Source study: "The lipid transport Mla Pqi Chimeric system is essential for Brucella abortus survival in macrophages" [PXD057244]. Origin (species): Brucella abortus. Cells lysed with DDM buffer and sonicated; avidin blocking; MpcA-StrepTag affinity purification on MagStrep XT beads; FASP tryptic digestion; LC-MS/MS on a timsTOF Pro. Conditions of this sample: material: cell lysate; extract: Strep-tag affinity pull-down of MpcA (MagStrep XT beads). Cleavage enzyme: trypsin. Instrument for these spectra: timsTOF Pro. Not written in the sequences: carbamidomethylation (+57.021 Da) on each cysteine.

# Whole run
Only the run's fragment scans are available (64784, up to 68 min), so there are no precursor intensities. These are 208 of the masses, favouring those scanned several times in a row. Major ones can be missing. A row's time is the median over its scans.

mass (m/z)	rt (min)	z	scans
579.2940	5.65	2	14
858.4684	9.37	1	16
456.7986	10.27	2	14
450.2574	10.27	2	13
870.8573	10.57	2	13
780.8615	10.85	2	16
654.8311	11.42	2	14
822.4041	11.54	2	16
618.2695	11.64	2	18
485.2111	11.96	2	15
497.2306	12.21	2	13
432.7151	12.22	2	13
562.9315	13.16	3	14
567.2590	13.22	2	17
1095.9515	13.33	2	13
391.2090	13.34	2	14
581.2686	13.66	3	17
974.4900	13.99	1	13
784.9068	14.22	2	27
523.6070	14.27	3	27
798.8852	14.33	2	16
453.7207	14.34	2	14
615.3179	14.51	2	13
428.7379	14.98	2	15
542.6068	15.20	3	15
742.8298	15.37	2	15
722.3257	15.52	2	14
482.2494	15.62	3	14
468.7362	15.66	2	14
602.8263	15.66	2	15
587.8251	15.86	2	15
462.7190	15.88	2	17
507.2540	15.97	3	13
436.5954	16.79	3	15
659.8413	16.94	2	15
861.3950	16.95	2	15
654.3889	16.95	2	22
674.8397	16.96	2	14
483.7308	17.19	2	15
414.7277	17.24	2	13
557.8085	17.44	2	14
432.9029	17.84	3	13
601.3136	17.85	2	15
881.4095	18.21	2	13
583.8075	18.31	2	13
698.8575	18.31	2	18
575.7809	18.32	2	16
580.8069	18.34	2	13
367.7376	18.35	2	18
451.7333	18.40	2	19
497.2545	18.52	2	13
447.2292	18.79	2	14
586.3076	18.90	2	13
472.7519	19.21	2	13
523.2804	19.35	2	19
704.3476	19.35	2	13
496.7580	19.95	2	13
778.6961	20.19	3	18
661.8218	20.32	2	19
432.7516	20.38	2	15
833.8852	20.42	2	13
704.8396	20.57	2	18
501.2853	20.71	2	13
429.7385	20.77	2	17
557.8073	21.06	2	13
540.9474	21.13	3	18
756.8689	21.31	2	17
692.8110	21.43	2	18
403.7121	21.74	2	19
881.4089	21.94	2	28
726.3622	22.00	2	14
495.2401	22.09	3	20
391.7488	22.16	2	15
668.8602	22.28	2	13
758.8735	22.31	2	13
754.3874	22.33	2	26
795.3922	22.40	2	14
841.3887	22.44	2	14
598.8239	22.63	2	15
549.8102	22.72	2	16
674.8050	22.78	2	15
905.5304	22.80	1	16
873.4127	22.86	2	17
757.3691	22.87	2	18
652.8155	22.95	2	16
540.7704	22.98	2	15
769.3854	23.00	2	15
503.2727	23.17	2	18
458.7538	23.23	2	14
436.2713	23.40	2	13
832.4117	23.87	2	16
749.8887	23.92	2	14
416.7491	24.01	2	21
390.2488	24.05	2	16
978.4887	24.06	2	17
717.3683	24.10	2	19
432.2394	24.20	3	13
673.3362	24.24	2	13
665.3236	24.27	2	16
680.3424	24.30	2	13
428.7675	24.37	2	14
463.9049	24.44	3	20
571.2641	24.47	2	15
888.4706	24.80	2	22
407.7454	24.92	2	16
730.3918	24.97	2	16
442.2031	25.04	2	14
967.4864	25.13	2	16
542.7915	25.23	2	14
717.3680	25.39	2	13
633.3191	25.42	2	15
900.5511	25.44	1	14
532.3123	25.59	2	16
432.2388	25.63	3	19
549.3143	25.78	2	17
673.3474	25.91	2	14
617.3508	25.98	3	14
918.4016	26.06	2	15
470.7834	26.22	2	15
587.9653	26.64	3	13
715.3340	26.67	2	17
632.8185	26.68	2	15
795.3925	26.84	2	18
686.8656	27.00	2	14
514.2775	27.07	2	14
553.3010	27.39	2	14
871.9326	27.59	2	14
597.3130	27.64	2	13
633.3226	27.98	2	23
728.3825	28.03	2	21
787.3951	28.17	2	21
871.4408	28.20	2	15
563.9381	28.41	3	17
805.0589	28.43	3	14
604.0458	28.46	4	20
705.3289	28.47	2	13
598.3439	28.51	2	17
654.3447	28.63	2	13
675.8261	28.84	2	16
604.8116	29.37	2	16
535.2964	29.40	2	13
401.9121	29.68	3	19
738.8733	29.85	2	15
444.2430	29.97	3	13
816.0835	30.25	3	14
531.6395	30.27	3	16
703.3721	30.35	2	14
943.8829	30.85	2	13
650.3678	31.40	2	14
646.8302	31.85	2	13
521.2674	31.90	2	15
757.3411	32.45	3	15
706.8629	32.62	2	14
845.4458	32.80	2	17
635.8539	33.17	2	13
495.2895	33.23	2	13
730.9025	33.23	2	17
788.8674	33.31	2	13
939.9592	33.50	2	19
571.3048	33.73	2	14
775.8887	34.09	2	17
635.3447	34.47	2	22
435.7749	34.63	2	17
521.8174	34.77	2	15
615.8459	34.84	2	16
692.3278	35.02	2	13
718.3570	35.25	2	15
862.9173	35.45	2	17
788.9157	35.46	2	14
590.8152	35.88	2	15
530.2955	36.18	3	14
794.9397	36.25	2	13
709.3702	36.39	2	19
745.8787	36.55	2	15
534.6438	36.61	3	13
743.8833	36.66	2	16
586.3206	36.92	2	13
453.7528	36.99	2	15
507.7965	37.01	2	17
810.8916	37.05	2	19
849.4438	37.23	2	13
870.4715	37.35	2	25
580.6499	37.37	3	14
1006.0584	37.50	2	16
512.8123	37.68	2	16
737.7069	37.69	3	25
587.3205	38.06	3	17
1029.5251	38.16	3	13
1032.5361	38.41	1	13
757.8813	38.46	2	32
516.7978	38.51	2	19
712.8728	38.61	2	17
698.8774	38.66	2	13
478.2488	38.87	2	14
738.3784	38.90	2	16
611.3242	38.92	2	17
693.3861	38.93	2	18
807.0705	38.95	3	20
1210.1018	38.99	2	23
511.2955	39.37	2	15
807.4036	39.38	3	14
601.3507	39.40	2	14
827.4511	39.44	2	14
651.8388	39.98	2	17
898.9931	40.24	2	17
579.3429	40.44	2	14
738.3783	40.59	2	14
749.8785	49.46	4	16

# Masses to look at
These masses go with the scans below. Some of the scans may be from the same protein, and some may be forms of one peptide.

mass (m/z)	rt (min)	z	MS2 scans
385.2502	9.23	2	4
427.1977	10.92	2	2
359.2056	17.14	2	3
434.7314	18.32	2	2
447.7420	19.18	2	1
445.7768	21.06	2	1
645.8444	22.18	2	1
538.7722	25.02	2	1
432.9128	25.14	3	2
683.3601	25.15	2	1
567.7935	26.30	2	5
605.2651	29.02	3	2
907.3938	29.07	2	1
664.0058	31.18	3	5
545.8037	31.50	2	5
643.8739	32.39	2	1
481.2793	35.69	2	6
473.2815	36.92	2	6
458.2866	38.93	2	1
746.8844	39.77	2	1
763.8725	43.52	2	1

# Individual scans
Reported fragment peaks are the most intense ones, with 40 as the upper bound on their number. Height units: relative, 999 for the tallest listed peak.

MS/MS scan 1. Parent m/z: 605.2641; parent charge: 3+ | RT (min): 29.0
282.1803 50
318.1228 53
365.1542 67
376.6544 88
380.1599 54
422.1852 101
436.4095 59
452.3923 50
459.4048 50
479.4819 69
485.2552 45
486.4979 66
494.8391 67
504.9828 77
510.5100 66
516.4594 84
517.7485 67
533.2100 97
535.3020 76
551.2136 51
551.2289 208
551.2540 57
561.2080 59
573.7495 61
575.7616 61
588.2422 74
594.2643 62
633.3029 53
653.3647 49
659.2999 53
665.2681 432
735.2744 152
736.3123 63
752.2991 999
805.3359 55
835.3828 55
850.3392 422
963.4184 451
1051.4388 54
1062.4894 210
Candidate peptides:
1. GETYHFDIVSNESCR (99%)
Source protein: 6,7-dimethyl-8-ribityllumazine synthase 1 (ribH1, Q57DY1)
Marked peaks:
282.1803 50 unknown
318.1228 53 y2-NH3
365.1542 67 unknown
376.6544 88 y6^2+
380.1599 54 unknown
422.1852 101 y3
436.4095 59 unknown
452.3923 50 unknown
459.4048 50 unknown
479.4819 69 unknown
485.2552 45 unknown
486.4979 66 unknown
494.8391 67 unknown
504.9828 77 unknown
510.5100 66 unknown
516.4594 84 unknown
517.7485 67 unknown
533.2100 97 y4-H2O
535.3020 76 unknown
551.2136 51 unknown
551.2289 208 y4
551.2540 57 unknown
561.2080 59 unknown
573.7495 61 unknown
575.7616 61 unknown
588.2422 74 b5
594.2643 62 unknown
633.3029 53 unknown
653.3647 49 unknown
659.2999 53 unknown
665.2681 432 y5
735.2744 152 y6-NH3
736.3123 63 unknown
752.2991 999 y6
805.3359 55 unknown
835.3828 55 unknown
850.3392 422 b7
963.4184 451 b8
1051.4388 54 unknown
1062.4894 210 b9

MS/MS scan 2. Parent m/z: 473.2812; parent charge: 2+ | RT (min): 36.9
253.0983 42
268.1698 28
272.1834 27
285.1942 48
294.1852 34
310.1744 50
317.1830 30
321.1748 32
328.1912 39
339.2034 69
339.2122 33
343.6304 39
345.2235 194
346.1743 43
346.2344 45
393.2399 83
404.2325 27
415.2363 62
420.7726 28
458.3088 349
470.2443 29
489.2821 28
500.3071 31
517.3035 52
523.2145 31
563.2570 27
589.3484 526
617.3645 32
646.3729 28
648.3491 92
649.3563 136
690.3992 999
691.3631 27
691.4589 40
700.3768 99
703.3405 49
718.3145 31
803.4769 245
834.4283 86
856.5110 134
Candidate peptides:
1. AALTMIGLR (99%)
Source protein: 6,7-dimethyl-8-ribityllumazine synthase 1 (ribH1, Q57DY1)
Marked peaks:
253.0983 42 unknown
268.1698 28 unknown
272.1834 27 unknown
285.1942 48 unknown
294.1852 34 unknown
310.1744 50 unknown
317.1830 30 unknown
321.1748 32 unknown
328.1912 39 unknown
339.2034 69 b4-H2O
339.2122 33 unknown
343.6304 39 unknown
345.2235 194 y3
346.1743 43 unknown
346.2344 45 unknown
393.2399 83 y7-H2O^2+
404.2325 27 unknown
415.2363 62 int MIGL
420.7726 28 unknown
458.3088 349 y4
470.2443 29 b5-H2O
489.2821 28 unknown
500.3071 31 unknown
517.3035 52 unknown
523.2145 31 unknown
563.2570 27 unknown
589.3484 526 y5
617.3645 32 unknown
646.3729 28 unknown
648.3491 92 unknown
649.3563 136 unknown
690.3992 999 y6
691.3631 27 unknown
691.4589 40 unknown
700.3768 99 unknown
703.3405 49 unknown
718.3145 31 unknown
803.4769 245 y7
834.4283 86 unknown
856.5110 134 y8-H2O

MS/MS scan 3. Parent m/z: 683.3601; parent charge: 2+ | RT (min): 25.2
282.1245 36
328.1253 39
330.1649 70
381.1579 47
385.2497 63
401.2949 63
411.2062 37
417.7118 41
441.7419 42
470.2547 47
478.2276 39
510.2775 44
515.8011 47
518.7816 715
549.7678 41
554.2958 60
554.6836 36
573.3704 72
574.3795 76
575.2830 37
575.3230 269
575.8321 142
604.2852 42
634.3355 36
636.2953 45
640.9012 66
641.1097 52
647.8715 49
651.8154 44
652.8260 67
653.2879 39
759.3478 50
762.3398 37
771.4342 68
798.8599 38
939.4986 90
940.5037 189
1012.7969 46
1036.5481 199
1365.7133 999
Candidate peptides:
1. TDLPGGDHATLIR (99%)
Source protein: Metallo-beta-lactamase family protein (BruAb1_1508, Q57BZ8)
Marked peaks:
282.1245 36 unknown
328.1253 39 unknown
330.1649 70 b3
381.1579 47 unknown
385.2497 63 unknown
401.2949 63 unknown
411.2062 37 unknown
417.7118 41 unknown
441.7419 42 y8^2+
470.2547 47 y9^2+
478.2276 39 unknown
510.2775 44 unknown
515.8011 47 unknown
518.7816 715 y10^2+
549.7678 41 unknown
554.2958 60 unknown
554.6836 36 unknown
573.3704 72 y5
574.3795 76 unknown
575.2830 37 unknown
575.3230 269 y11^2+
575.8321 142 unknown
604.2852 42 unknown
634.3355 36 unknown
636.2953 45 unknown
640.9012 66 unknown
641.1097 52 unknown
647.8715 49 unknown
651.8154 44 unknown
652.8260 67 unknown
653.2879 39 unknown
759.3478 50 unknown
762.3398 37 unknown
771.4342 68 unknown
798.8599 38 unknown
939.4986 90 y9
940.5037 189 unknown
1012.7969 46 unknown
1036.5481 199 y10
1365.7133 999 prec

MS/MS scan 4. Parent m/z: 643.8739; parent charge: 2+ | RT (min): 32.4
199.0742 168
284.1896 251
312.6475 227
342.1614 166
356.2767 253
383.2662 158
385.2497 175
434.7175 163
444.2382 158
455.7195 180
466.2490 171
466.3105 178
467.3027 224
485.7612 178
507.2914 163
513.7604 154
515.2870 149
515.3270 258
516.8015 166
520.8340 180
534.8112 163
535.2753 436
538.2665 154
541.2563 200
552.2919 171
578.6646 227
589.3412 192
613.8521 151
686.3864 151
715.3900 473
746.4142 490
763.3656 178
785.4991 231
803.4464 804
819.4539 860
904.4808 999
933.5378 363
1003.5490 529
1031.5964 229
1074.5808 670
Candidate peptides:
1. VIAVTGGSSGLGLR (90%)
Source protein: Hypothetical 2-deoxy-d-gluconate 3-dehydrogenase (BruAb2_0253, Q579J5)
Marked peaks:
199.0742 168 unknown
284.1896 251 unknown
312.6475 227 unknown
342.1614 166 unknown
356.2767 253 unknown
383.2662 158 b4
385.2497 175 unknown
434.7175 163 unknown
444.2382 158 y10-NH3^2+
455.7195 180 unknown
466.2490 171 unknown
466.3105 178 unknown
467.3027 224 unknown
485.7612 178 unknown
507.2914 163 unknown
513.7604 154 unknown
515.2870 149 unknown
515.3270 258 y5
516.8015 166 unknown
520.8340 180 unknown
534.8112 163 unknown
535.2753 436 unknown
538.2665 154 unknown
541.2563 200 unknown
552.2919 171 unknown
578.6646 227 unknown
589.3412 192 unknown
613.8521 151 unknown
686.3864 151 unknown
715.3900 473 unknown
746.4142 490 y8
763.3656 178 unknown
785.4991 231 unknown
803.4464 804 y9
819.4539 860 unknown
904.4808 999 y10
933.5378 363 unknown
1003.5490 529 y11
1031.5964 229 unknown
1074.5808 670 y12

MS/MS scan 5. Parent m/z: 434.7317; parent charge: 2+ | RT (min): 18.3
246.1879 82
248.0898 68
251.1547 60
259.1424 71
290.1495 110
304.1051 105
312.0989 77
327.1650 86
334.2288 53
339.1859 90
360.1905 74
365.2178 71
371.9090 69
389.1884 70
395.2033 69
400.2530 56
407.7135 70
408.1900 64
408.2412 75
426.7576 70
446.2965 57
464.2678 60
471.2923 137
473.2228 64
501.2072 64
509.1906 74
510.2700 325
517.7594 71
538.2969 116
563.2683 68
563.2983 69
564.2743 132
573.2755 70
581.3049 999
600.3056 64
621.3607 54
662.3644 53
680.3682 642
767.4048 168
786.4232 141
Candidate peptides:
1. TSVASFTR (99%)
Source protein: UDP-N-acetylmuramoyl-L-alanyl-D-glutamate--2,6-diaminopimelate ligase (murE, Q57C73)
Marked peaks:
246.1879 82 unknown
248.0898 68 unknown
251.1547 60 unknown
259.1424 71 y2-NH3
290.1495 110 unknown
304.1051 105 unknown
312.0989 77 unknown
327.1650 86 unknown
334.2288 53 unknown
339.1859 90 unknown
360.1905 74 unknown
365.2178 71 unknown
371.9090 69 unknown
389.1884 70 unknown
395.2033 69 unknown
400.2530 56 unknown
407.7135 70 unknown
408.1900 64 unknown
408.2412 75 unknown
426.7576 70 unknown
446.2965 57 unknown
464.2678 60 unknown
471.2923 137 unknown
473.2228 64 unknown
501.2072 64 unknown
509.1906 74 unknown
510.2700 325 y4
517.7594 71 unknown
538.2969 116 unknown
563.2683 68 unknown
563.2983 69 y5-H2O
564.2743 132 y5-NH3
573.2755 70 unknown
581.3049 999 y5
600.3056 64 unknown
621.3607 54 unknown
662.3644 53 y6-H2O
680.3682 642 y6
767.4048 168 y7
786.4232 141 unknown

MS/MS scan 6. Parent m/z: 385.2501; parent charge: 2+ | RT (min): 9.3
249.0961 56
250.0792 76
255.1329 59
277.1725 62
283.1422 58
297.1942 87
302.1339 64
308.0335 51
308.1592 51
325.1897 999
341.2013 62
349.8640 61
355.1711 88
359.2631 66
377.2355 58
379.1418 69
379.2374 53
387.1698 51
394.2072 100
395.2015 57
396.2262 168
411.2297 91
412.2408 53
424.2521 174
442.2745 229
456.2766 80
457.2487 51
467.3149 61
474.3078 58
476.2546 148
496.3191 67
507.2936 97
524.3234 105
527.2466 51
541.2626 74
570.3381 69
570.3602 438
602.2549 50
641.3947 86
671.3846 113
Candidate peptides:
1. KAPNLVK (98%)
Source protein: 3-5 exonuclease family protein (BruAb1_0117, Q57FQ1)
Marked peaks:
249.0961 56 unknown
250.0792 76 unknown
255.1329 59 unknown
277.1725 62 y5-NH3^2+
283.1422 58 unknown
297.1942 87 b3
302.1339 64 unknown
308.0335 51 unknown
308.1592 51 unknown
325.1897 999 unknown
341.2013 62 unknown
349.8640 61 unknown
355.1711 88 unknown
359.2631 66 y3
377.2355 58 unknown
379.1418 69 unknown
379.2374 53 unknown
387.1698 51 unknown
394.2072 100 b4-NH3
395.2015 57 unknown
396.2262 168 int APNL
411.2297 91 b4
412.2408 53 unknown
424.2521 174 int PNLV
442.2745 229 unknown
456.2766 80 y4-NH3
457.2487 51 unknown
467.3149 61 unknown
474.3078 58 unknown
476.2546 148 unknown
496.3191 67 a5
507.2936 97 b5-NH3
524.3234 105 b5
527.2466 51 unknown
541.2626 74 unknown
570.3381 69 unknown
570.3602 438 y5
602.2549 50 unknown
641.3947 86 y6
671.3846 113 unknown

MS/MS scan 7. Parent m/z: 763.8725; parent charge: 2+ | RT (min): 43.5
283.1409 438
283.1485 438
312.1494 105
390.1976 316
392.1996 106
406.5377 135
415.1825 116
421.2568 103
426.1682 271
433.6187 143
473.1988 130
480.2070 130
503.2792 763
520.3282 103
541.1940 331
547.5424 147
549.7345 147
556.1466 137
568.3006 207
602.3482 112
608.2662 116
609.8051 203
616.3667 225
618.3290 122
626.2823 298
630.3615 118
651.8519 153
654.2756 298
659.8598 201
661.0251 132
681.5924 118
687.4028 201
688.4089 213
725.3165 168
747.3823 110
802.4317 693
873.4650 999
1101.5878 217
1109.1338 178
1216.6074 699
Candidate peptides:
1. FYDDLADALLDGAK (99%)
Source protein: 6,7-dimethyl-8-ribityllumazine synthase 1 (ribH1, Q57DY1)
Marked peaks:
283.1409 438 a2
283.1485 438 unknown
312.1494 105 unknown
390.1976 316 y4
392.1996 106 unknown
406.5377 135 unknown
415.1825 116 int DDLA
421.2568 103 unknown
426.1682 271 b3
433.6187 143 unknown
473.1988 130 unknown
480.2070 130 unknown
503.2792 763 y5
520.3282 103 unknown
541.1940 331 b4
547.5424 147 unknown
549.7345 147 unknown
556.1466 137 unknown
568.3006 207 unknown
602.3482 112 unknown
608.2662 116 unknown
609.8051 203 unknown
616.3667 225 y6
618.3290 122 unknown
626.2823 298 a5
630.3615 118 unknown
651.8519 153 unknown
654.2756 298 b5
659.8598 201 unknown
661.0251 132 unknown
681.5924 118 unknown
687.4028 201 y7
688.4089 213 unknown
725.3165 168 b6
747.3823 110 unknown
802.4317 693 y8
873.4650 999 y9
1101.5878 217 y11
1109.1338 178 unknown
1216.6074 699 y12

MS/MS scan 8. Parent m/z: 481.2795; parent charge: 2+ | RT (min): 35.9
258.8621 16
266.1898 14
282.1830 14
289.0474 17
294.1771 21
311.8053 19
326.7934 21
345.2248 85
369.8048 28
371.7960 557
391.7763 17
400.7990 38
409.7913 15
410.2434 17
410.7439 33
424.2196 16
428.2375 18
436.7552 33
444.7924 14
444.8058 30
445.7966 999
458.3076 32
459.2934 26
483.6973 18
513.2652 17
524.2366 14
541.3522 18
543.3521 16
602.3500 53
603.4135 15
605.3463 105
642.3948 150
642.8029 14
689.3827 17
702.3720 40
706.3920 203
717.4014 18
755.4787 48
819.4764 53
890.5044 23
Compared with scan 2, the neutral mass is about 16.00 Da heavier. The peaks in common include scan 2's y3 and y4. Moved by the same mass: scan 2's y5 to 605.3463, y6 to 706.3920, y7 to 819.4764.
Candidate peptides:
1. AALTM[+15.9949]IGLR (99%)
Source protein: 6,7-dimethyl-8-ribityllumazine synthase 1 (ribH1, Q57DY1)
Marked peaks:
258.8621 16 unknown
266.1898 14 unknown
282.1830 14 unknown
289.0474 17 unknown
294.1771 21 unknown
311.8053 19 unknown
326.7934 21 unknown
345.2248 85 y3
369.8048 28 unknown
371.7960 557 unknown
391.7763 17 unknown
400.7990 38 unknown
409.7913 15 unknown
410.2434 17 y7^2+
410.7439 33 unknown
424.2196 16 unknown
428.2375 18 unknown
436.7552 33 y8-H2O^2+
444.7924 14 unknown
444.8058 30 unknown
445.7966 999 unknown
458.3076 32 y4
459.2934 26 unknown
483.6973 18 unknown
513.2652 17 unknown
524.2366 14 unknown
541.3522 18 unknown
543.3521 16 unknown
602.3500 53 unknown
603.4135 15 unknown
605.3463 105 y5
642.3948 150 y6-CH4SO
642.8029 14 unknown
689.3827 17 unknown
702.3720 40 unknown
706.3920 203 y6
717.4014 18 unknown
755.4787 48 y7-CH4SO
819.4764 53 y7
890.5044 23 y8

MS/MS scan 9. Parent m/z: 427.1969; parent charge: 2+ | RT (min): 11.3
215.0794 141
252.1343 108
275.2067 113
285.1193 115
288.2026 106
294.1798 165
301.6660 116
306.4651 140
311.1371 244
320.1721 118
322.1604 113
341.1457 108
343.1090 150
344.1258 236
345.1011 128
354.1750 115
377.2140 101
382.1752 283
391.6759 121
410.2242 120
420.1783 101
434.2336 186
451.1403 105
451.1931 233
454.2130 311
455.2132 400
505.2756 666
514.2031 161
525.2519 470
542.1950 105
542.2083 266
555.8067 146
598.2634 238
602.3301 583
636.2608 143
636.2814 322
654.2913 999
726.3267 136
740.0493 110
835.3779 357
Candidate peptides:
1. QAEACFK (98%)
Source protein: 3-5 exonuclease family protein (BruAb1_0117, Q57FQ1)
Marked peaks:
215.0794 141 unknown
252.1343 108 unknown
275.2067 113 unknown
285.1193 115 unknown
288.2026 106 unknown
294.1798 165 y2
301.6660 116 unknown
306.4651 140 unknown
311.1371 244 b3-H2O
320.1721 118 unknown
322.1604 113 unknown
341.1457 108 unknown
343.1090 150 unknown
344.1258 236 unknown
345.1011 128 unknown
354.1750 115 unknown
377.2140 101 unknown
382.1752 283 b4-H2O
391.6759 121 unknown
410.2242 120 unknown
420.1783 101 unknown
434.2336 186 unknown
451.1403 105 unknown
451.1931 233 unknown
454.2130 311 y3
455.2132 400 unknown
505.2756 666 unknown
514.2031 161 unknown
525.2519 470 y4
542.1950 105 unknown
542.2083 266 b5-H2O
555.8067 146 unknown
598.2634 238 unknown
602.3301 583 unknown
636.2608 143 unknown
636.2814 322 y5-H2O
654.2913 999 y5
726.3267 136 unknown
740.0493 110 unknown
835.3779 357 unknown

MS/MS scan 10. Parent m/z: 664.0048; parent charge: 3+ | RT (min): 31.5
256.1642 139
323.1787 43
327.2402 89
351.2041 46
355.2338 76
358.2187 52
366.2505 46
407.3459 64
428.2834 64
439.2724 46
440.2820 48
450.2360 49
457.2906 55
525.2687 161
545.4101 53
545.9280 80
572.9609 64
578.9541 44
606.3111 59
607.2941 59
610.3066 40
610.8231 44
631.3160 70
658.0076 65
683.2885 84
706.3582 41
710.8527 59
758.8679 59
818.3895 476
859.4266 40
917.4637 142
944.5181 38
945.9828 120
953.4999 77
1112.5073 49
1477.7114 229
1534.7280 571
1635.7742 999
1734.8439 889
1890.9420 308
Candidate peptides:
1. GVVVISSEM[+15.9949]PELIGICDR (60%)
Source protein: Sugar ABC transporter, ATP-binding protein (BruAb2_0297, Q579F4), if the peptide is right
Marked peaks:
256.1642 139 b3
323.1787 43 unknown
327.2402 89 a4
351.2041 46 unknown
355.2338 76 b4
358.2187 52 unknown
366.2505 46 unknown
407.3459 64 unknown
428.2834 64 unknown
439.2724 46 unknown
440.2820 48 unknown
450.2360 49 unknown
457.2906 55 unknown
525.2687 161 unknown
545.4101 53 unknown
545.9280 80 unknown
572.9609 64 unknown
578.9541 44 y15^3+
606.3111 59 unknown
607.2941 59 unknown
610.3066 40 unknown
610.8231 44 unknown
631.3160 70 unknown
658.0076 65 prec-H2O^3+
683.2885 84 unknown
706.3582 41 unknown
710.8527 59 unknown
758.8679 59 unknown
818.3895 476 y14^2+
859.4266 40 unknown
917.4637 142 y16^2+
944.5181 38 unknown
945.9828 120 unknown
953.4999 77 unknown
1112.5073 49 unknown
1477.7114 229 unknown
1534.7280 571 unknown
1635.7742 999 y14
1734.8439 889 y15
1890.9420 308 unknown

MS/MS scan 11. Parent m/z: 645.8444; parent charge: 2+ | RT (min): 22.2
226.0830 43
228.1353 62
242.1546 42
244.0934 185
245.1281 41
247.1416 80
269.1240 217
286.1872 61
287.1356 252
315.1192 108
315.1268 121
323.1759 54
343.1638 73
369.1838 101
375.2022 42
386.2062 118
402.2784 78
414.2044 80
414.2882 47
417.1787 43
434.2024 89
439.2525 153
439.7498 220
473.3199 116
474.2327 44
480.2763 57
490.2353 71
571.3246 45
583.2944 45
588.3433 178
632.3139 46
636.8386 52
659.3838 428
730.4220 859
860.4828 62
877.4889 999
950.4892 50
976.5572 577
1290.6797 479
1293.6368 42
Candidate peptides:
1. ADGAVFAADAVKR (99%)
Source protein: UDP-N-acetylmuramoyl-L-alanyl-D-glutamate--2,6-diaminopimelate ligase (murE, Q57C73)
Marked peaks:
226.0830 43 b3-H2O
228.1353 62 int GAV
242.1546 42 unknown
244.0934 185 b3
245.1281 41 unknown
247.1416 80 unknown
269.1240 217 unknown
286.1872 61 y2-NH3
287.1356 252 a4
315.1192 108 unknown
315.1268 121 b4
323.1759 54 unknown
343.1638 73 int DGAV
369.1838 101 unknown
375.2022 42 int GAVF
386.2062 118 a5
402.2784 78 y3
414.2044 80 b5
414.2882 47 unknown
417.1787 43 unknown
434.2024 89 unknown
439.2525 153 y8^2+
439.7498 220 unknown
473.3199 116 y4
474.2327 44 unknown
480.2763 57 y9-NH3^2+
490.2353 71 unknown
571.3246 45 y5-NH3
583.2944 45 unknown
588.3433 178 y5
632.3139 46 b7
636.8386 52 prec-H2O^2+
659.3838 428 y6
730.4220 859 y7
860.4828 62 unknown
877.4889 999 y8
950.4892 50 unknown
976.5572 577 y9
1290.6797 479 prec
1293.6368 42 unknown

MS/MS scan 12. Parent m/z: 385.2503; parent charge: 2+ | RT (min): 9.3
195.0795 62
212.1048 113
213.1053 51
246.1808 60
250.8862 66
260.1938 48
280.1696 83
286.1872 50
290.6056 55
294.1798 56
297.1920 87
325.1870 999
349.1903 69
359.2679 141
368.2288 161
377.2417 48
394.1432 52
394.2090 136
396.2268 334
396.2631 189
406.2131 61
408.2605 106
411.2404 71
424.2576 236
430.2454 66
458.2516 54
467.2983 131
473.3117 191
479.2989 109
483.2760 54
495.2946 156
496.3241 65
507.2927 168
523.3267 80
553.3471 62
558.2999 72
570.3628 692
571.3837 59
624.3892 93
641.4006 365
The same precursor as scan 6 and at about the same time. Shared peaks include scan 6's b3, b4, y3, y5 and y6.
Candidate peptides:
1. KAPNLVK (99%)
Source protein: 3-5 exonuclease family protein (BruAb1_0117, Q57FQ1)
Marked peaks:
195.0795 62 unknown
212.1048 113 unknown
213.1053 51 unknown
246.1808 60 y2
250.8862 66 unknown
260.1938 48 unknown
280.1696 83 b3-NH3
286.1872 50 unknown
290.6056 55 unknown
294.1798 56 unknown
297.1920 87 b3
325.1870 999 int PNL
349.1903 69 unknown
359.2679 141 y3
368.2288 161 unknown
377.2417 48 unknown
394.1432 52 unknown
394.2090 136 b4-NH3
396.2268 334 int APNL
396.2631 189 unknown
406.2131 61 unknown
408.2605 106 unknown
411.2404 71 b4
424.2576 236 int PNLV
430.2454 66 unknown
458.2516 54 unknown
467.2983 131 unknown
473.3117 191 y4
479.2989 109 unknown
483.2760 54 unknown
495.2946 156 unknown
496.3241 65 unknown
507.2927 168 b5-NH3
523.3267 80 unknown
553.3471 62 unknown
558.2999 72 unknown
570.3628 692 y5
571.3837 59 unknown
624.3892 93 unknown
641.4006 365 y6

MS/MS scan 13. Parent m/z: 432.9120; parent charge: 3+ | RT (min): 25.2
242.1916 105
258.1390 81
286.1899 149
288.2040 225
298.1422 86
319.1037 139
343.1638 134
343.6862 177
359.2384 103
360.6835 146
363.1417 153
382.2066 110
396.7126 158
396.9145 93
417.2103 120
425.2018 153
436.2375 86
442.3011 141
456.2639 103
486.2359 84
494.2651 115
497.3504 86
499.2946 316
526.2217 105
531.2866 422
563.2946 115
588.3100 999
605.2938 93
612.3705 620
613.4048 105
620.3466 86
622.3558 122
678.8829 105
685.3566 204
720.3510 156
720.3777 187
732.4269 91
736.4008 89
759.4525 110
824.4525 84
Candidate peptides:
1. KGVVIDPGGDLAR (90%)
Source protein: Metallo-beta-lactamase family protein (BruAb1_1508, Q57BZ8)
Marked peaks:
242.1916 105 unknown
258.1390 81 unknown
286.1899 149 unknown
288.2040 225 unknown
298.1422 86 unknown
319.1037 139 unknown
343.1638 134 unknown
343.6862 177 unknown
359.2384 103 y3
360.6835 146 unknown
363.1417 153 unknown
382.2066 110 unknown
396.7126 158 unknown
396.9145 93 unknown
417.2103 120 unknown
425.2018 153 unknown
436.2375 86 unknown
442.3011 141 unknown
456.2639 103 unknown
486.2359 84 unknown
494.2651 115 unknown
497.3504 86 b5
499.2946 316 unknown
526.2217 105 unknown
531.2866 422 y5
563.2946 115 unknown
588.3100 999 y6
605.2938 93 unknown
612.3705 620 b6
613.4048 105 unknown
620.3466 86 unknown
622.3558 122 unknown
678.8829 105 unknown
685.3566 204 y7
720.3510 156 unknown
720.3777 187 unknown
732.4269 91 unknown
736.4008 89 unknown
759.4525 110 unknown
824.4525 84 unknown

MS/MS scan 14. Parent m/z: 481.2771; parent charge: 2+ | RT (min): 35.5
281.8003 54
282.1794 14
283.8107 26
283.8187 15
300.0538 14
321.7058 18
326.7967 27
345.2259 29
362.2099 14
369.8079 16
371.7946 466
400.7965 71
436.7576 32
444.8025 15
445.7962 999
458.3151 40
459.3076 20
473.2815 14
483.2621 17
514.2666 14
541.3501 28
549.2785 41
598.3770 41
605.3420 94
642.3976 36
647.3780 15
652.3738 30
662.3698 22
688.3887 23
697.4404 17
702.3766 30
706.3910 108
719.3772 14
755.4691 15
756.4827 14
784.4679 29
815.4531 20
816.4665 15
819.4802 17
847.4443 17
The same precursor as scan 8 and at about the same time. Shared peaks include that scan's y3, y4, y5, y6 and y7.
Candidate peptides:
1. AALTM[+15.9949]IGLR (90%)
Source protein: 6,7-dimethyl-8-ribityllumazine synthase 1 (ribH1, Q57DY1)
Marked peaks:
281.8003 54 unknown
282.1794 14 unknown
283.8107 26 unknown
283.8187 15 unknown
300.0538 14 unknown
321.7058 18 unknown
326.7967 27 unknown
345.2259 29 y3
362.2099 14 unknown
369.8079 16 unknown
371.7946 466 unknown
400.7965 71 unknown
436.7576 32 y8-H2O^2+
444.8025 15 unknown
445.7962 999 unknown
458.3151 40 y4
459.3076 20 unknown
473.2815 14 unknown
483.2621 17 unknown
514.2666 14 unknown
541.3501 28 y5-CH4SO
549.2785 41 unknown
598.3770 41 unknown
605.3420 94 y5
642.3976 36 y6-CH4SO
647.3780 15 unknown
652.3738 30 unknown
662.3698 22 unknown
688.3887 23 y6-H2O
697.4404 17 unknown
702.3766 30 unknown
706.3910 108 y6
719.3772 14 unknown
755.4691 15 unknown
756.4827 14 unknown
784.4679 29 unknown
815.4531 20 unknown
816.4665 15 unknown
819.4802 17 y7
847.4443 17 unknown

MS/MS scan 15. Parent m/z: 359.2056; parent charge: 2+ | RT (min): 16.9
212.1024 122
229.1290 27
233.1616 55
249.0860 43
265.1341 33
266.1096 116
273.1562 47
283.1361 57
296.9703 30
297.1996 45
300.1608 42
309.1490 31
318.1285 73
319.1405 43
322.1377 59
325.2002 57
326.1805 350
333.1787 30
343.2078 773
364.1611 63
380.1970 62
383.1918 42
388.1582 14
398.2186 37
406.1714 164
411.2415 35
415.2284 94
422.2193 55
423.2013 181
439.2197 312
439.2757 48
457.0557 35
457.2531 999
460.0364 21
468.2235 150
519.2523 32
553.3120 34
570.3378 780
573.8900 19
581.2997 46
Candidate peptides: no confident match

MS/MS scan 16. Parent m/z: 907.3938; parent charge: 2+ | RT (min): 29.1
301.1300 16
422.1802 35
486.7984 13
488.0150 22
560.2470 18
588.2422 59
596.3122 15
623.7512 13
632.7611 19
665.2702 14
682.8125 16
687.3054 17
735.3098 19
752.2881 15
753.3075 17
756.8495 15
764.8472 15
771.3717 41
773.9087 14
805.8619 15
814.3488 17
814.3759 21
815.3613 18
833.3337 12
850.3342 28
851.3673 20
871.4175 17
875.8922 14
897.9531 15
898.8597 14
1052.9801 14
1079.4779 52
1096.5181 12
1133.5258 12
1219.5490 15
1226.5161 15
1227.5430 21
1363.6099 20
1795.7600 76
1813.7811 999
The same neutral mass as scan 1, at another charge and at about the same time. The peaks in common include that scan's b5, b7, y3, y5 and y6.
Candidate peptides:
1. GETYHFDIVSNESCR (99%)
Source protein: 6,7-dimethyl-8-ribityllumazine synthase 1 (ribH1, Q57DY1)
Marked peaks:
301.1300 16 unknown
422.1802 35 y3
486.7984 13 unknown
488.0150 22 unknown
560.2470 18 a5
588.2422 59 b5
596.3122 15 unknown
623.7512 13 unknown
632.7611 19 unknown
665.2702 14 y5
682.8125 16 unknown
687.3054 17 unknown
735.3098 19 b6
752.2881 15 y6
753.3075 17 unknown
756.8495 15 unknown
764.8472 15 unknown
771.3717 41 unknown
773.9087 14 unknown
805.8619 15 y13-NH3^2+
814.3488 17 y13^2+
814.3759 21 unknown
815.3613 18 unknown
833.3337 12 unknown
850.3342 28 b7
851.3673 20 y7
871.4175 17 unknown
875.8922 14 unknown
897.9531 15 unknown
898.8597 14 unknown
1052.9801 14 unknown
1079.4779 52 y9
1096.5181 12 unknown
1133.5258 12 unknown
1219.5490 15 unknown
1226.5161 15 unknown
1227.5430 21 unknown
1363.6099 20 y11
1795.7600 76 unknown
1813.7811 999 prec

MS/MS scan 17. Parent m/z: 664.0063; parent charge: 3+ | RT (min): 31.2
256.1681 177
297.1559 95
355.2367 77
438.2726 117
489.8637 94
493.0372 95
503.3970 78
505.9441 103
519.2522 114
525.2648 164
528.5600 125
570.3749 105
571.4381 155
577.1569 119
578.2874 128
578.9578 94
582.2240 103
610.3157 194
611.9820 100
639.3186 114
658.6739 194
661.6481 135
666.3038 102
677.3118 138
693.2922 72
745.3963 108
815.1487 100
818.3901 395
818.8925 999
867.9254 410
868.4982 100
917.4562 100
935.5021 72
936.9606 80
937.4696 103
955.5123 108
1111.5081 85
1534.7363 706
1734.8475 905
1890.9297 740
Candidate peptides:
1. GVVVISSEM[+15.9949]PELIGICDR (60%)
Source protein: Sugar ABC transporter, ATP-binding protein (BruAb2_0297, Q579F4), if the peptide is right
Marked peaks:
256.1681 177 b3
297.1559 95 unknown
355.2367 77 b4
438.2726 117 unknown
489.8637 94 unknown
493.0372 95 unknown
503.3970 78 unknown
505.9441 103 unknown
519.2522 114 unknown
525.2648 164 unknown
528.5600 125 unknown
570.3749 105 unknown
571.4381 155 unknown
577.1569 119 unknown
578.2874 128 unknown
578.9578 94 y15^3+
582.2240 103 unknown
610.3157 194 unknown
611.9820 100 unknown
639.3186 114 unknown
658.6739 194 unknown
661.6481 135 unknown
666.3038 102 y11-NH3^2+
677.3118 138 unknown
693.2922 72 unknown
745.3963 108 unknown
815.1487 100 unknown
818.3901 395 y14^2+
818.8925 999 unknown
867.9254 410 y15^2+
868.4982 100 unknown
917.4562 100 y16^2+
935.5021 72 unknown
936.9606 80 unknown
937.4696 103 unknown
955.5123 108 unknown
1111.5081 85 unknown
1534.7363 706 unknown
1734.8475 905 y15
1890.9297 740 unknown

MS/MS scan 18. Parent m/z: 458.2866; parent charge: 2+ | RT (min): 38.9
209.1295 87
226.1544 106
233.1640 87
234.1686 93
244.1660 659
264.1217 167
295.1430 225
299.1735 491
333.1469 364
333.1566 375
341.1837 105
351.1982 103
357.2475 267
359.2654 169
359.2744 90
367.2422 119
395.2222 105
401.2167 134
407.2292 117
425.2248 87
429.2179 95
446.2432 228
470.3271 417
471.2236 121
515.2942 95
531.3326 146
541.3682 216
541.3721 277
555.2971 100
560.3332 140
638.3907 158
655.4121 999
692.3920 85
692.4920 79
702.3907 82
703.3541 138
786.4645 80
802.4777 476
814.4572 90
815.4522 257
Candidate peptides:
1. LFNALLPK (99%)
Source protein: UDP-N-acetylmuramoyl-L-alanyl-D-glutamate--2,6-diaminopimelate ligase (murE, Q57C73)
Marked peaks:
209.1295 87 unknown
226.1544 106 y2-H2O
233.1640 87 a2
234.1686 93 unknown
244.1660 659 y2
264.1217 167 unknown
295.1430 225 unknown
299.1735 491 unknown
333.1469 364 unknown
333.1566 375 int FNA
341.1837 105 unknown
351.1982 103 unknown
357.2475 267 y3
359.2654 169 unknown
359.2744 90 unknown
367.2422 119 unknown
395.2222 105 unknown
401.2167 134 unknown
407.2292 117 unknown
425.2248 87 unknown
429.2179 95 b4-NH3
446.2432 228 b4
470.3271 417 y4
471.2236 121 unknown
515.2942 95 unknown
531.3326 146 unknown
541.3682 216 unknown
541.3721 277 y5
555.2971 100 unknown
560.3332 140 unknown
638.3907 158 y6-NH3
655.4121 999 y6
692.3920 85 unknown
692.4920 79 unknown
702.3907 82 unknown
703.3541 138 unknown
786.4645 80 unknown
802.4777 476 y7
814.4572 90 unknown
815.4522 257 unknown

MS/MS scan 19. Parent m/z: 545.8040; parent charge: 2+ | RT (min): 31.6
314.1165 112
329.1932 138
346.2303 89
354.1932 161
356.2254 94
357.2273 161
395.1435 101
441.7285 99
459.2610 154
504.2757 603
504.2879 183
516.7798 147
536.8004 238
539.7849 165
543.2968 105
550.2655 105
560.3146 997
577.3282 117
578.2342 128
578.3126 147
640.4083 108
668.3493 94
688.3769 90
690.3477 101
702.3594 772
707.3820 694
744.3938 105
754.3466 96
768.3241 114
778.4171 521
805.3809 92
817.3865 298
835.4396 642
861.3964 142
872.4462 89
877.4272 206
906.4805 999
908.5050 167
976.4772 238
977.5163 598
Candidate peptides:
1. LAAGAFTNLGR (99%)
Source protein: UDP-N-acetylmuramoyl-L-alanyl-D-glutamate--2,6-diaminopimelate ligase (murE, Q57C73)
Marked peaks:
314.1165 112 unknown
329.1932 138 unknown
346.2303 89 unknown
354.1932 161 y6^2+
356.2254 94 unknown
357.2273 161 unknown
395.1435 101 unknown
441.7285 99 unknown
459.2610 154 y4
504.2757 603 unknown
504.2879 183 unknown
516.7798 147 unknown
536.8004 238 prec-H2O^2+
539.7849 165 unknown
543.2968 105 unknown
550.2655 105 unknown
560.3146 997 y5
577.3282 117 unknown
578.2342 128 unknown
578.3126 147 unknown
640.4083 108 unknown
668.3493 94 unknown
688.3769 90 unknown
690.3477 101 y6-NH3
702.3594 772 unknown
707.3820 694 y6
744.3938 105 unknown
754.3466 96 unknown
768.3241 114 unknown
778.4171 521 y7
805.3809 92 unknown
817.3865 298 unknown
835.4396 642 y8
861.3964 142 unknown
872.4462 89 unknown
877.4272 206 unknown
906.4805 999 y9
908.5050 167 unknown
976.4772 238 unknown
977.5163 598 y10

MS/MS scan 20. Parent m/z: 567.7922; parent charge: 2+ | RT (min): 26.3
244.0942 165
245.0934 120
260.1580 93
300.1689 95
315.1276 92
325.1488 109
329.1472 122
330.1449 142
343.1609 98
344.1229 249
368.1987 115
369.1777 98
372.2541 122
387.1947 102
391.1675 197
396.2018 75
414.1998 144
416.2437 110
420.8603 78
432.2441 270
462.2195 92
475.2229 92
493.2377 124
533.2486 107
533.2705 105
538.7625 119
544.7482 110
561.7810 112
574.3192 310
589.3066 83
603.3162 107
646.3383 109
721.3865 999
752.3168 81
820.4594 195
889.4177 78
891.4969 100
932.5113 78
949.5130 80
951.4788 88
Against scan 11, the neutral mass is about 156.10 Da lighter. The peaks in common include scan 11's b3, b4 and b5. Moved by the same mass: that scan's y5 to 432.2441 (y4 here), y7 to 574.3192 (y6 here), y8 to 721.3865 (y7 here), y9 to 820.4594 (y8 here).
Candidate peptides:
1. ADGAVFAADAVK (99%)
Source protein: UDP-N-acetylmuramoyl-L-alanyl-D-glutamate--2,6-diaminopimelate ligase (murE, Q57C73)
Marked peaks:
244.0942 165 b3
245.0934 120 unknown
260.1580 93 unknown
300.1689 95 unknown
315.1276 92 b4
325.1488 109 unknown
329.1472 122 int AADA
330.1449 142 unknown
343.1609 98 int DGAV
344.1229 249 unknown
368.1987 115 unknown
369.1777 98 unknown
372.2541 122 unknown
387.1947 102 unknown
391.1675 197 unknown
396.2018 75 unknown
414.1998 144 b5
416.2437 110 unknown
420.8603 78 unknown
432.2441 270 y4
462.2195 92 unknown
475.2229 92 unknown
493.2377 124 unknown
533.2486 107 unknown
533.2705 105 unknown
538.7625 119 unknown
544.7482 110 unknown
561.7810 112 unknown
574.3192 310 y6
589.3066 83 unknown
603.3162 107 unknown
646.3383 109 unknown
721.3865 999 y7
752.3168 81 unknown
820.4594 195 y8
889.4177 78 b10
891.4969 100 y9
932.5113 78 unknown
949.5130 80 unknown
951.4788 88 unknown

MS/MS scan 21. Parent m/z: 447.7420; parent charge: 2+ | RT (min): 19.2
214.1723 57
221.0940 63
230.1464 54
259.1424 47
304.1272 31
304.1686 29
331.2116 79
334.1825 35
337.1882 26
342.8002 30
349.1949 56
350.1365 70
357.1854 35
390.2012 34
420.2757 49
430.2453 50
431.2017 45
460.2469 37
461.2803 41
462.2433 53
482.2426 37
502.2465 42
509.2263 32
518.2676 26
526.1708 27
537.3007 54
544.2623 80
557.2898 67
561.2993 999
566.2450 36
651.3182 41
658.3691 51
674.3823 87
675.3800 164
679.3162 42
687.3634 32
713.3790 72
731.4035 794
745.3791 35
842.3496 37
Candidate peptides:
1. YGITEGVR (90%)
Source protein: Metallo-beta-lactamase family protein (BruAb1_1508, Q57BZ8)
Marked peaks:
214.1723 57 unknown
221.0940 63 b2
230.1464 54 unknown
259.1424 47 unknown
304.1272 31 unknown
304.1686 29 unknown
331.2116 79 y3
334.1825 35 b3
337.1882 26 unknown
342.8002 30 unknown
349.1949 56 unknown
350.1365 70 unknown
357.1854 35 unknown
390.2012 34 unknown
420.2757 49 unknown
430.2453 50 unknown
431.2017 45 unknown
460.2469 37 y4
461.2803 41 unknown
462.2433 53 unknown
482.2426 37 unknown
502.2465 42 unknown
509.2263 32 unknown
518.2676 26 unknown
526.1708 27 unknown
537.3007 54 unknown
544.2623 80 y5-NH3
557.2898 67 unknown
561.2993 999 y5
566.2450 36 unknown
651.3182 41 unknown
658.3691 51 unknown
674.3823 87 y6
675.3800 164 unknown
679.3162 42 unknown
687.3634 32 unknown
713.3790 72 unknown
731.4035 794 y7
745.3791 35 unknown
842.3496 37 unknown

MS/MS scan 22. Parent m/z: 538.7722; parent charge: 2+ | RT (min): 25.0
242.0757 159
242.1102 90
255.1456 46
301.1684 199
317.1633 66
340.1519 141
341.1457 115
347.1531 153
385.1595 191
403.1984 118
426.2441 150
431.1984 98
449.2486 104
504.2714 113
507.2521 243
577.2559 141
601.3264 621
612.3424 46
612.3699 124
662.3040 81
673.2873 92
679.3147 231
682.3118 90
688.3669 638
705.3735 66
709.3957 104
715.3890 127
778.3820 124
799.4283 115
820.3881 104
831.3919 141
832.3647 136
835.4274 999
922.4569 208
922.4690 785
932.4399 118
Candidate peptides:
1. MKESPDITR (90%)
Source protein: Transcriptional regulator, ArsR family (BruAb1_1889, Q57AY5)
Marked peaks:
242.0757 159 unknown
242.1102 90 unknown
255.1456 46 unknown
301.1684 199 y5^2+
317.1633 66 unknown
340.1519 141 unknown
341.1457 115 unknown
347.1531 153 unknown
385.1595 191 unknown
403.1984 118 unknown
426.2441 150 unknown
431.1984 98 unknown
449.2486 104 unknown
504.2714 113 y4
507.2521 243 unknown
577.2559 141 unknown
601.3264 621 y5
612.3424 46 unknown
612.3699 124 unknown
662.3040 81 unknown
673.2873 92 unknown
679.3147 231 unknown
682.3118 90 unknown
688.3669 638 y6
705.3735 66 unknown
709.3957 104 unknown
715.3890 127 unknown
778.3820 124 unknown
799.4283 115 unknown
820.3881 104 unknown
831.3919 141 unknown
832.3647 136 unknown
835.4274 999 unknown
922.4569 208 unknown
922.4690 785 unknown
932.4399 118 unknown

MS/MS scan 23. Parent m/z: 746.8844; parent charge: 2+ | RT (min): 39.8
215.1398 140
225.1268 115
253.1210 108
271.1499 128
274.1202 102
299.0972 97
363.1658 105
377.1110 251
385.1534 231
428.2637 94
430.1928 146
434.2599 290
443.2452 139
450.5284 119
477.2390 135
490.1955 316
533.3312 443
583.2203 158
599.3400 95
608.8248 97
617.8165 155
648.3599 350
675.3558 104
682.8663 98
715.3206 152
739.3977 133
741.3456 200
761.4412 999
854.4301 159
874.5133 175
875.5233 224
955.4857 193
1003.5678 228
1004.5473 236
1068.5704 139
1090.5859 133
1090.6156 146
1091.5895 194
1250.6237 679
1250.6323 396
Candidate peptides:
1. EICSELLDVSISK (99%)
Source protein: 3-5 exonuclease family protein (BruAb1_0117, Q57FQ1)
Marked peaks:
215.1398 140 a2
225.1268 115 b2-H2O
253.1210 108 unknown
271.1499 128 unknown
274.1202 102 int IC
299.0972 97 unknown
363.1658 105 unknown
377.1110 251 int CSE
385.1534 231 b3-H2O
428.2637 94 unknown
430.1928 146 unknown
434.2599 290 y4
443.2452 139 unknown
450.5284 119 unknown
477.2390 135 unknown
490.1955 316 b4
533.3312 443 y5
583.2203 158 unknown
599.3400 95 unknown
608.8248 97 unknown
617.8165 155 unknown
648.3599 350 y6
675.3558 104 unknown
682.8663 98 unknown
715.3206 152 unknown
739.3977 133 unknown
741.3456 200 unknown
761.4412 999 y7
854.4301 159 unknown
874.5133 175 y8
875.5233 224 unknown
955.4857 193 unknown
1003.5678 228 y9
1004.5473 236 unknown
1068.5704 139 unknown
1090.5859 133 y10
1090.6156 146 unknown
1091.5895 194 unknown
1250.6237 679 unknown
1250.6323 396 y11

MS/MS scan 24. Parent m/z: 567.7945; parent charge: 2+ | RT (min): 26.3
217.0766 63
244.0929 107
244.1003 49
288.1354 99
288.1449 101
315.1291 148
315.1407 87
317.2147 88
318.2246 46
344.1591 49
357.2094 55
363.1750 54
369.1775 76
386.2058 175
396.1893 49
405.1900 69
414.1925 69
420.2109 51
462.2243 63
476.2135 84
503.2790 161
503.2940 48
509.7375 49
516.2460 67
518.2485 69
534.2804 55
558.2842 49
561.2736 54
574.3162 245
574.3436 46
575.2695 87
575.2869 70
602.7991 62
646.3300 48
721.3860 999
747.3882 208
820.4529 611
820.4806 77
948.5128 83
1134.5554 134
The same precursor as scan 20 and at about the same time. Recurring here: scan 20's b3, b4, b5, y6, y7 and y8.
Candidate peptides:
1. ADGAVFAADAVK (99%)
Source protein: UDP-N-acetylmuramoyl-L-alanyl-D-glutamate--2,6-diaminopimelate ligase (murE, Q57C73)
Marked peaks:
217.0766 63 unknown
244.0929 107 b3
244.1003 49 unknown
288.1354 99 unknown
288.1449 101 unknown
315.1291 148 b4
315.1407 87 unknown
317.2147 88 y3
318.2246 46 unknown
344.1591 49 unknown
357.2094 55 unknown
363.1750 54 unknown
369.1775 76 unknown
386.2058 175 unknown
396.1893 49 b5-H2O
405.1900 69 unknown
414.1925 69 b5
420.2109 51 unknown
462.2243 63 unknown
476.2135 84 unknown
503.2790 161 y5
503.2940 48 unknown
509.7375 49 unknown
516.2460 67 unknown
518.2485 69 unknown
534.2804 55 unknown
558.2842 49 unknown
561.2736 54 b6
574.3162 245 y6
574.3436 46 unknown
575.2695 87 unknown
575.2869 70 unknown
602.7991 62 unknown
646.3300 48 unknown
721.3860 999 y7
747.3882 208 unknown
820.4529 611 y8
820.4806 77 unknown
948.5128 83 y10
1134.5554 134 unknown

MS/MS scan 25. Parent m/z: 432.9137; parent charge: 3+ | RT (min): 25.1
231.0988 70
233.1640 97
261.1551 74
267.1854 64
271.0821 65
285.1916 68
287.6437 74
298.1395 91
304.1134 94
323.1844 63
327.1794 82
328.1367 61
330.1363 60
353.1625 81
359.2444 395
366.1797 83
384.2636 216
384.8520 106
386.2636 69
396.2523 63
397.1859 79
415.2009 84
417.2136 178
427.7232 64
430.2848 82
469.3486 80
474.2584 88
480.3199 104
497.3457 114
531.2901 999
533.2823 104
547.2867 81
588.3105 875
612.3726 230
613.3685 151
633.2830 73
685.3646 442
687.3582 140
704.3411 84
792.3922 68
The same precursor as scan 13 and at about the same time. Recurring here: scan 13's b5, b6, y3, y5, y6 and y7.
Candidate peptides:
1. KGVVIDPGGDLAR (99%)
Source protein: Metallo-beta-lactamase family protein (BruAb1_1508, Q57BZ8)
Marked peaks:
231.0988 70 unknown
233.1640 97 unknown
261.1551 74 unknown
267.1854 64 b3-H2O
271.0821 65 unknown
285.1916 68 b3
287.6437 74 unknown
298.1395 91 unknown
304.1134 94 unknown
323.1844 63 unknown
327.1794 82 unknown
328.1367 61 unknown
330.1363 60 unknown
353.1625 81 unknown
359.2444 395 y3
366.1797 83 unknown
384.2636 216 b4
384.8520 106 unknown
386.2636 69 unknown
396.2523 63 unknown
397.1859 79 unknown
415.2009 84 unknown
417.2136 178 unknown
427.7232 64 unknown
430.2848 82 unknown
469.3486 80 a5
474.2584 88 unknown
480.3199 104 b5-NH3
497.3457 114 b5
531.2901 999 y5
533.2823 104 unknown
547.2867 81 unknown
588.3105 875 y6
612.3726 230 b6
613.3685 151 unknown
633.2830 73 unknown
685.3646 442 y7
687.3582 140 unknown
704.3411 84 unknown
792.3922 68 unknown

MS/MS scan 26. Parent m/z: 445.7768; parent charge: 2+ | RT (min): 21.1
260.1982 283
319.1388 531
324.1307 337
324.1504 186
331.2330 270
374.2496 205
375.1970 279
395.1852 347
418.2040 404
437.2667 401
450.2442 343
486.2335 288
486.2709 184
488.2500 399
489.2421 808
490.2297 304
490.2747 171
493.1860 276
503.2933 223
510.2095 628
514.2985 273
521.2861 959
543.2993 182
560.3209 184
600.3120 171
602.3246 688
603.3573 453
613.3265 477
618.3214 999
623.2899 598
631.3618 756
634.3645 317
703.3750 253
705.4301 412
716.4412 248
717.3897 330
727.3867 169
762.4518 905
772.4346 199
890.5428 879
Candidate peptides:
1. KGNFIALK (60%)
Source protein: UDP-N-acetylmuramoyl-L-alanyl-D-glutamate--2,6-diaminopimelate ligase (murE, Q57C73), if the peptide is right
Marked peaks:
260.1982 283 y2
319.1388 531 int GNF
324.1307 337 unknown
324.1504 186 unknown
331.2330 270 y3
374.2496 205 unknown
375.1970 279 unknown
395.1852 347 unknown
418.2040 404 unknown
437.2667 401 prec-NH3^2+
450.2442 343 unknown
486.2335 288 unknown
486.2709 184 unknown
488.2500 399 unknown
489.2421 808 unknown
490.2297 304 unknown
490.2747 171 unknown
493.1860 276 unknown
503.2933 223 unknown
510.2095 628 unknown
514.2985 273 unknown
521.2861 959 unknown
543.2993 182 b5-NH3
560.3209 184 b5
600.3120 171 unknown
602.3246 688 unknown
603.3573 453 unknown
613.3265 477 unknown
618.3214 999 unknown
623.2899 598 unknown
631.3618 756 b6
634.3645 317 unknown
703.3750 253 unknown
705.4301 412 y6
716.4412 248 unknown
717.3897 330 unknown
727.3867 169 unknown
762.4518 905 y7
772.4346 199 unknown
890.5428 879 prec
Probable second peptide in the scan: ALHQALTIANER [z=3] - 418.2040 y3, 450.2442 b4, 489.2421 y4, 521.2861 b5, 602.3246 y5, 634.3645 b6, 703.3750 y6

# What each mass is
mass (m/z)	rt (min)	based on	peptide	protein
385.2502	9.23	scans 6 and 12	KAPNLVK	3-5 exonuclease family protein (Q57FQ1)
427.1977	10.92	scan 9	QAEACFK	3-5 exonuclease family protein (Q57FQ1)
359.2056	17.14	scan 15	unknown	-
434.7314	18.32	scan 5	TSVASFTR	murE
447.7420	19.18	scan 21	YGITEGVR	Metallo-beta-lactamase family protein (Q57BZ8)
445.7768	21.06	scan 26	KGNFIALK (uncertain)	murE, if the peptide is right
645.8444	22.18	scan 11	ADGAVFAADAVKR	murE
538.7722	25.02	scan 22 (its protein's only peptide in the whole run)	MKESPDITR	Transcriptional regulator, ArsR family (Q57AY5) (rests on one peptide)
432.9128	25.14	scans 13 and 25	KGVVIDPGGDLAR	Metallo-beta-lactamase family protein (Q57BZ8)
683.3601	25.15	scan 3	TDLPGGDHATLIR	Metallo-beta-lactamase family protein (Q57BZ8)
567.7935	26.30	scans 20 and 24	ADGAVFAADAVK	murE
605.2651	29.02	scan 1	GETYHFDIVSNESCR	ribH1
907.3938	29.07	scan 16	GETYHFDIVSNESCR	ribH1
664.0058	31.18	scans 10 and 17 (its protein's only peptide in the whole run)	GVVVISSEM[+15.9949]PELIGICDR (uncertain)	Sugar ABC transporter, ATP-binding protein (Q579F4), if the peptide is right (rests on one peptide)
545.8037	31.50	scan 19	LAAGAFTNLGR	murE
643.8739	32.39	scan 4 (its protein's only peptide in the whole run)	VIAVTGGSSGLGLR	Hypothetical 2-deoxy-d-gluconate 3-dehydrogenase (Q579J5) (rests on one peptide)
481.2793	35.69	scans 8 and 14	AALTM[+15.9949]IGLR	ribH1
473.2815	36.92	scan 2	AALTMIGLR	ribH1
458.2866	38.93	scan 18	LFNALLPK	murE
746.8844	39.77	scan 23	EICSELLDVSISK	3-5 exonuclease family protein (Q57FQ1)
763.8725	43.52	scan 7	FYDDLADALLDGAK	ribH1

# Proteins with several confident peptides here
- Scans 1, 2, 7, 8, 14 and 16: 3 peptides of 6,7-dimethyl-8-ribityllumazine synthase 1 (ribH1, Q57DY1). These scans cover residues 22-35, 86-100 and 144-152 of its 157 residues.
- Scans 3, 13, 21 and 25: 3 peptides of Metallo-beta-lactamase family protein (BruAb1_1508, Q57BZ8). These scans cover residues 28-40, 100-107 and 165-177 of its 218 residues.
- Scans 5, 11, 18, 19, 20 and 24: 5 peptides of UDP-N-acetylmuramoyl-L-alanyl-D-glutamate--2,6-diaminopimelate ligase (murE, Q57C73). These scans cover residues 46-58, 113-120, 191-201 and 220-227 of its 488 residues. Scan 26 may belong here too.
- Scans 6, 9, 12 and 23: 3 peptides of 3-5 exonuclease family protein (BruAb1_0117, Q57FQ1). These scans cover residues 60-66, 119-131 and 177-183 of its 205 residues.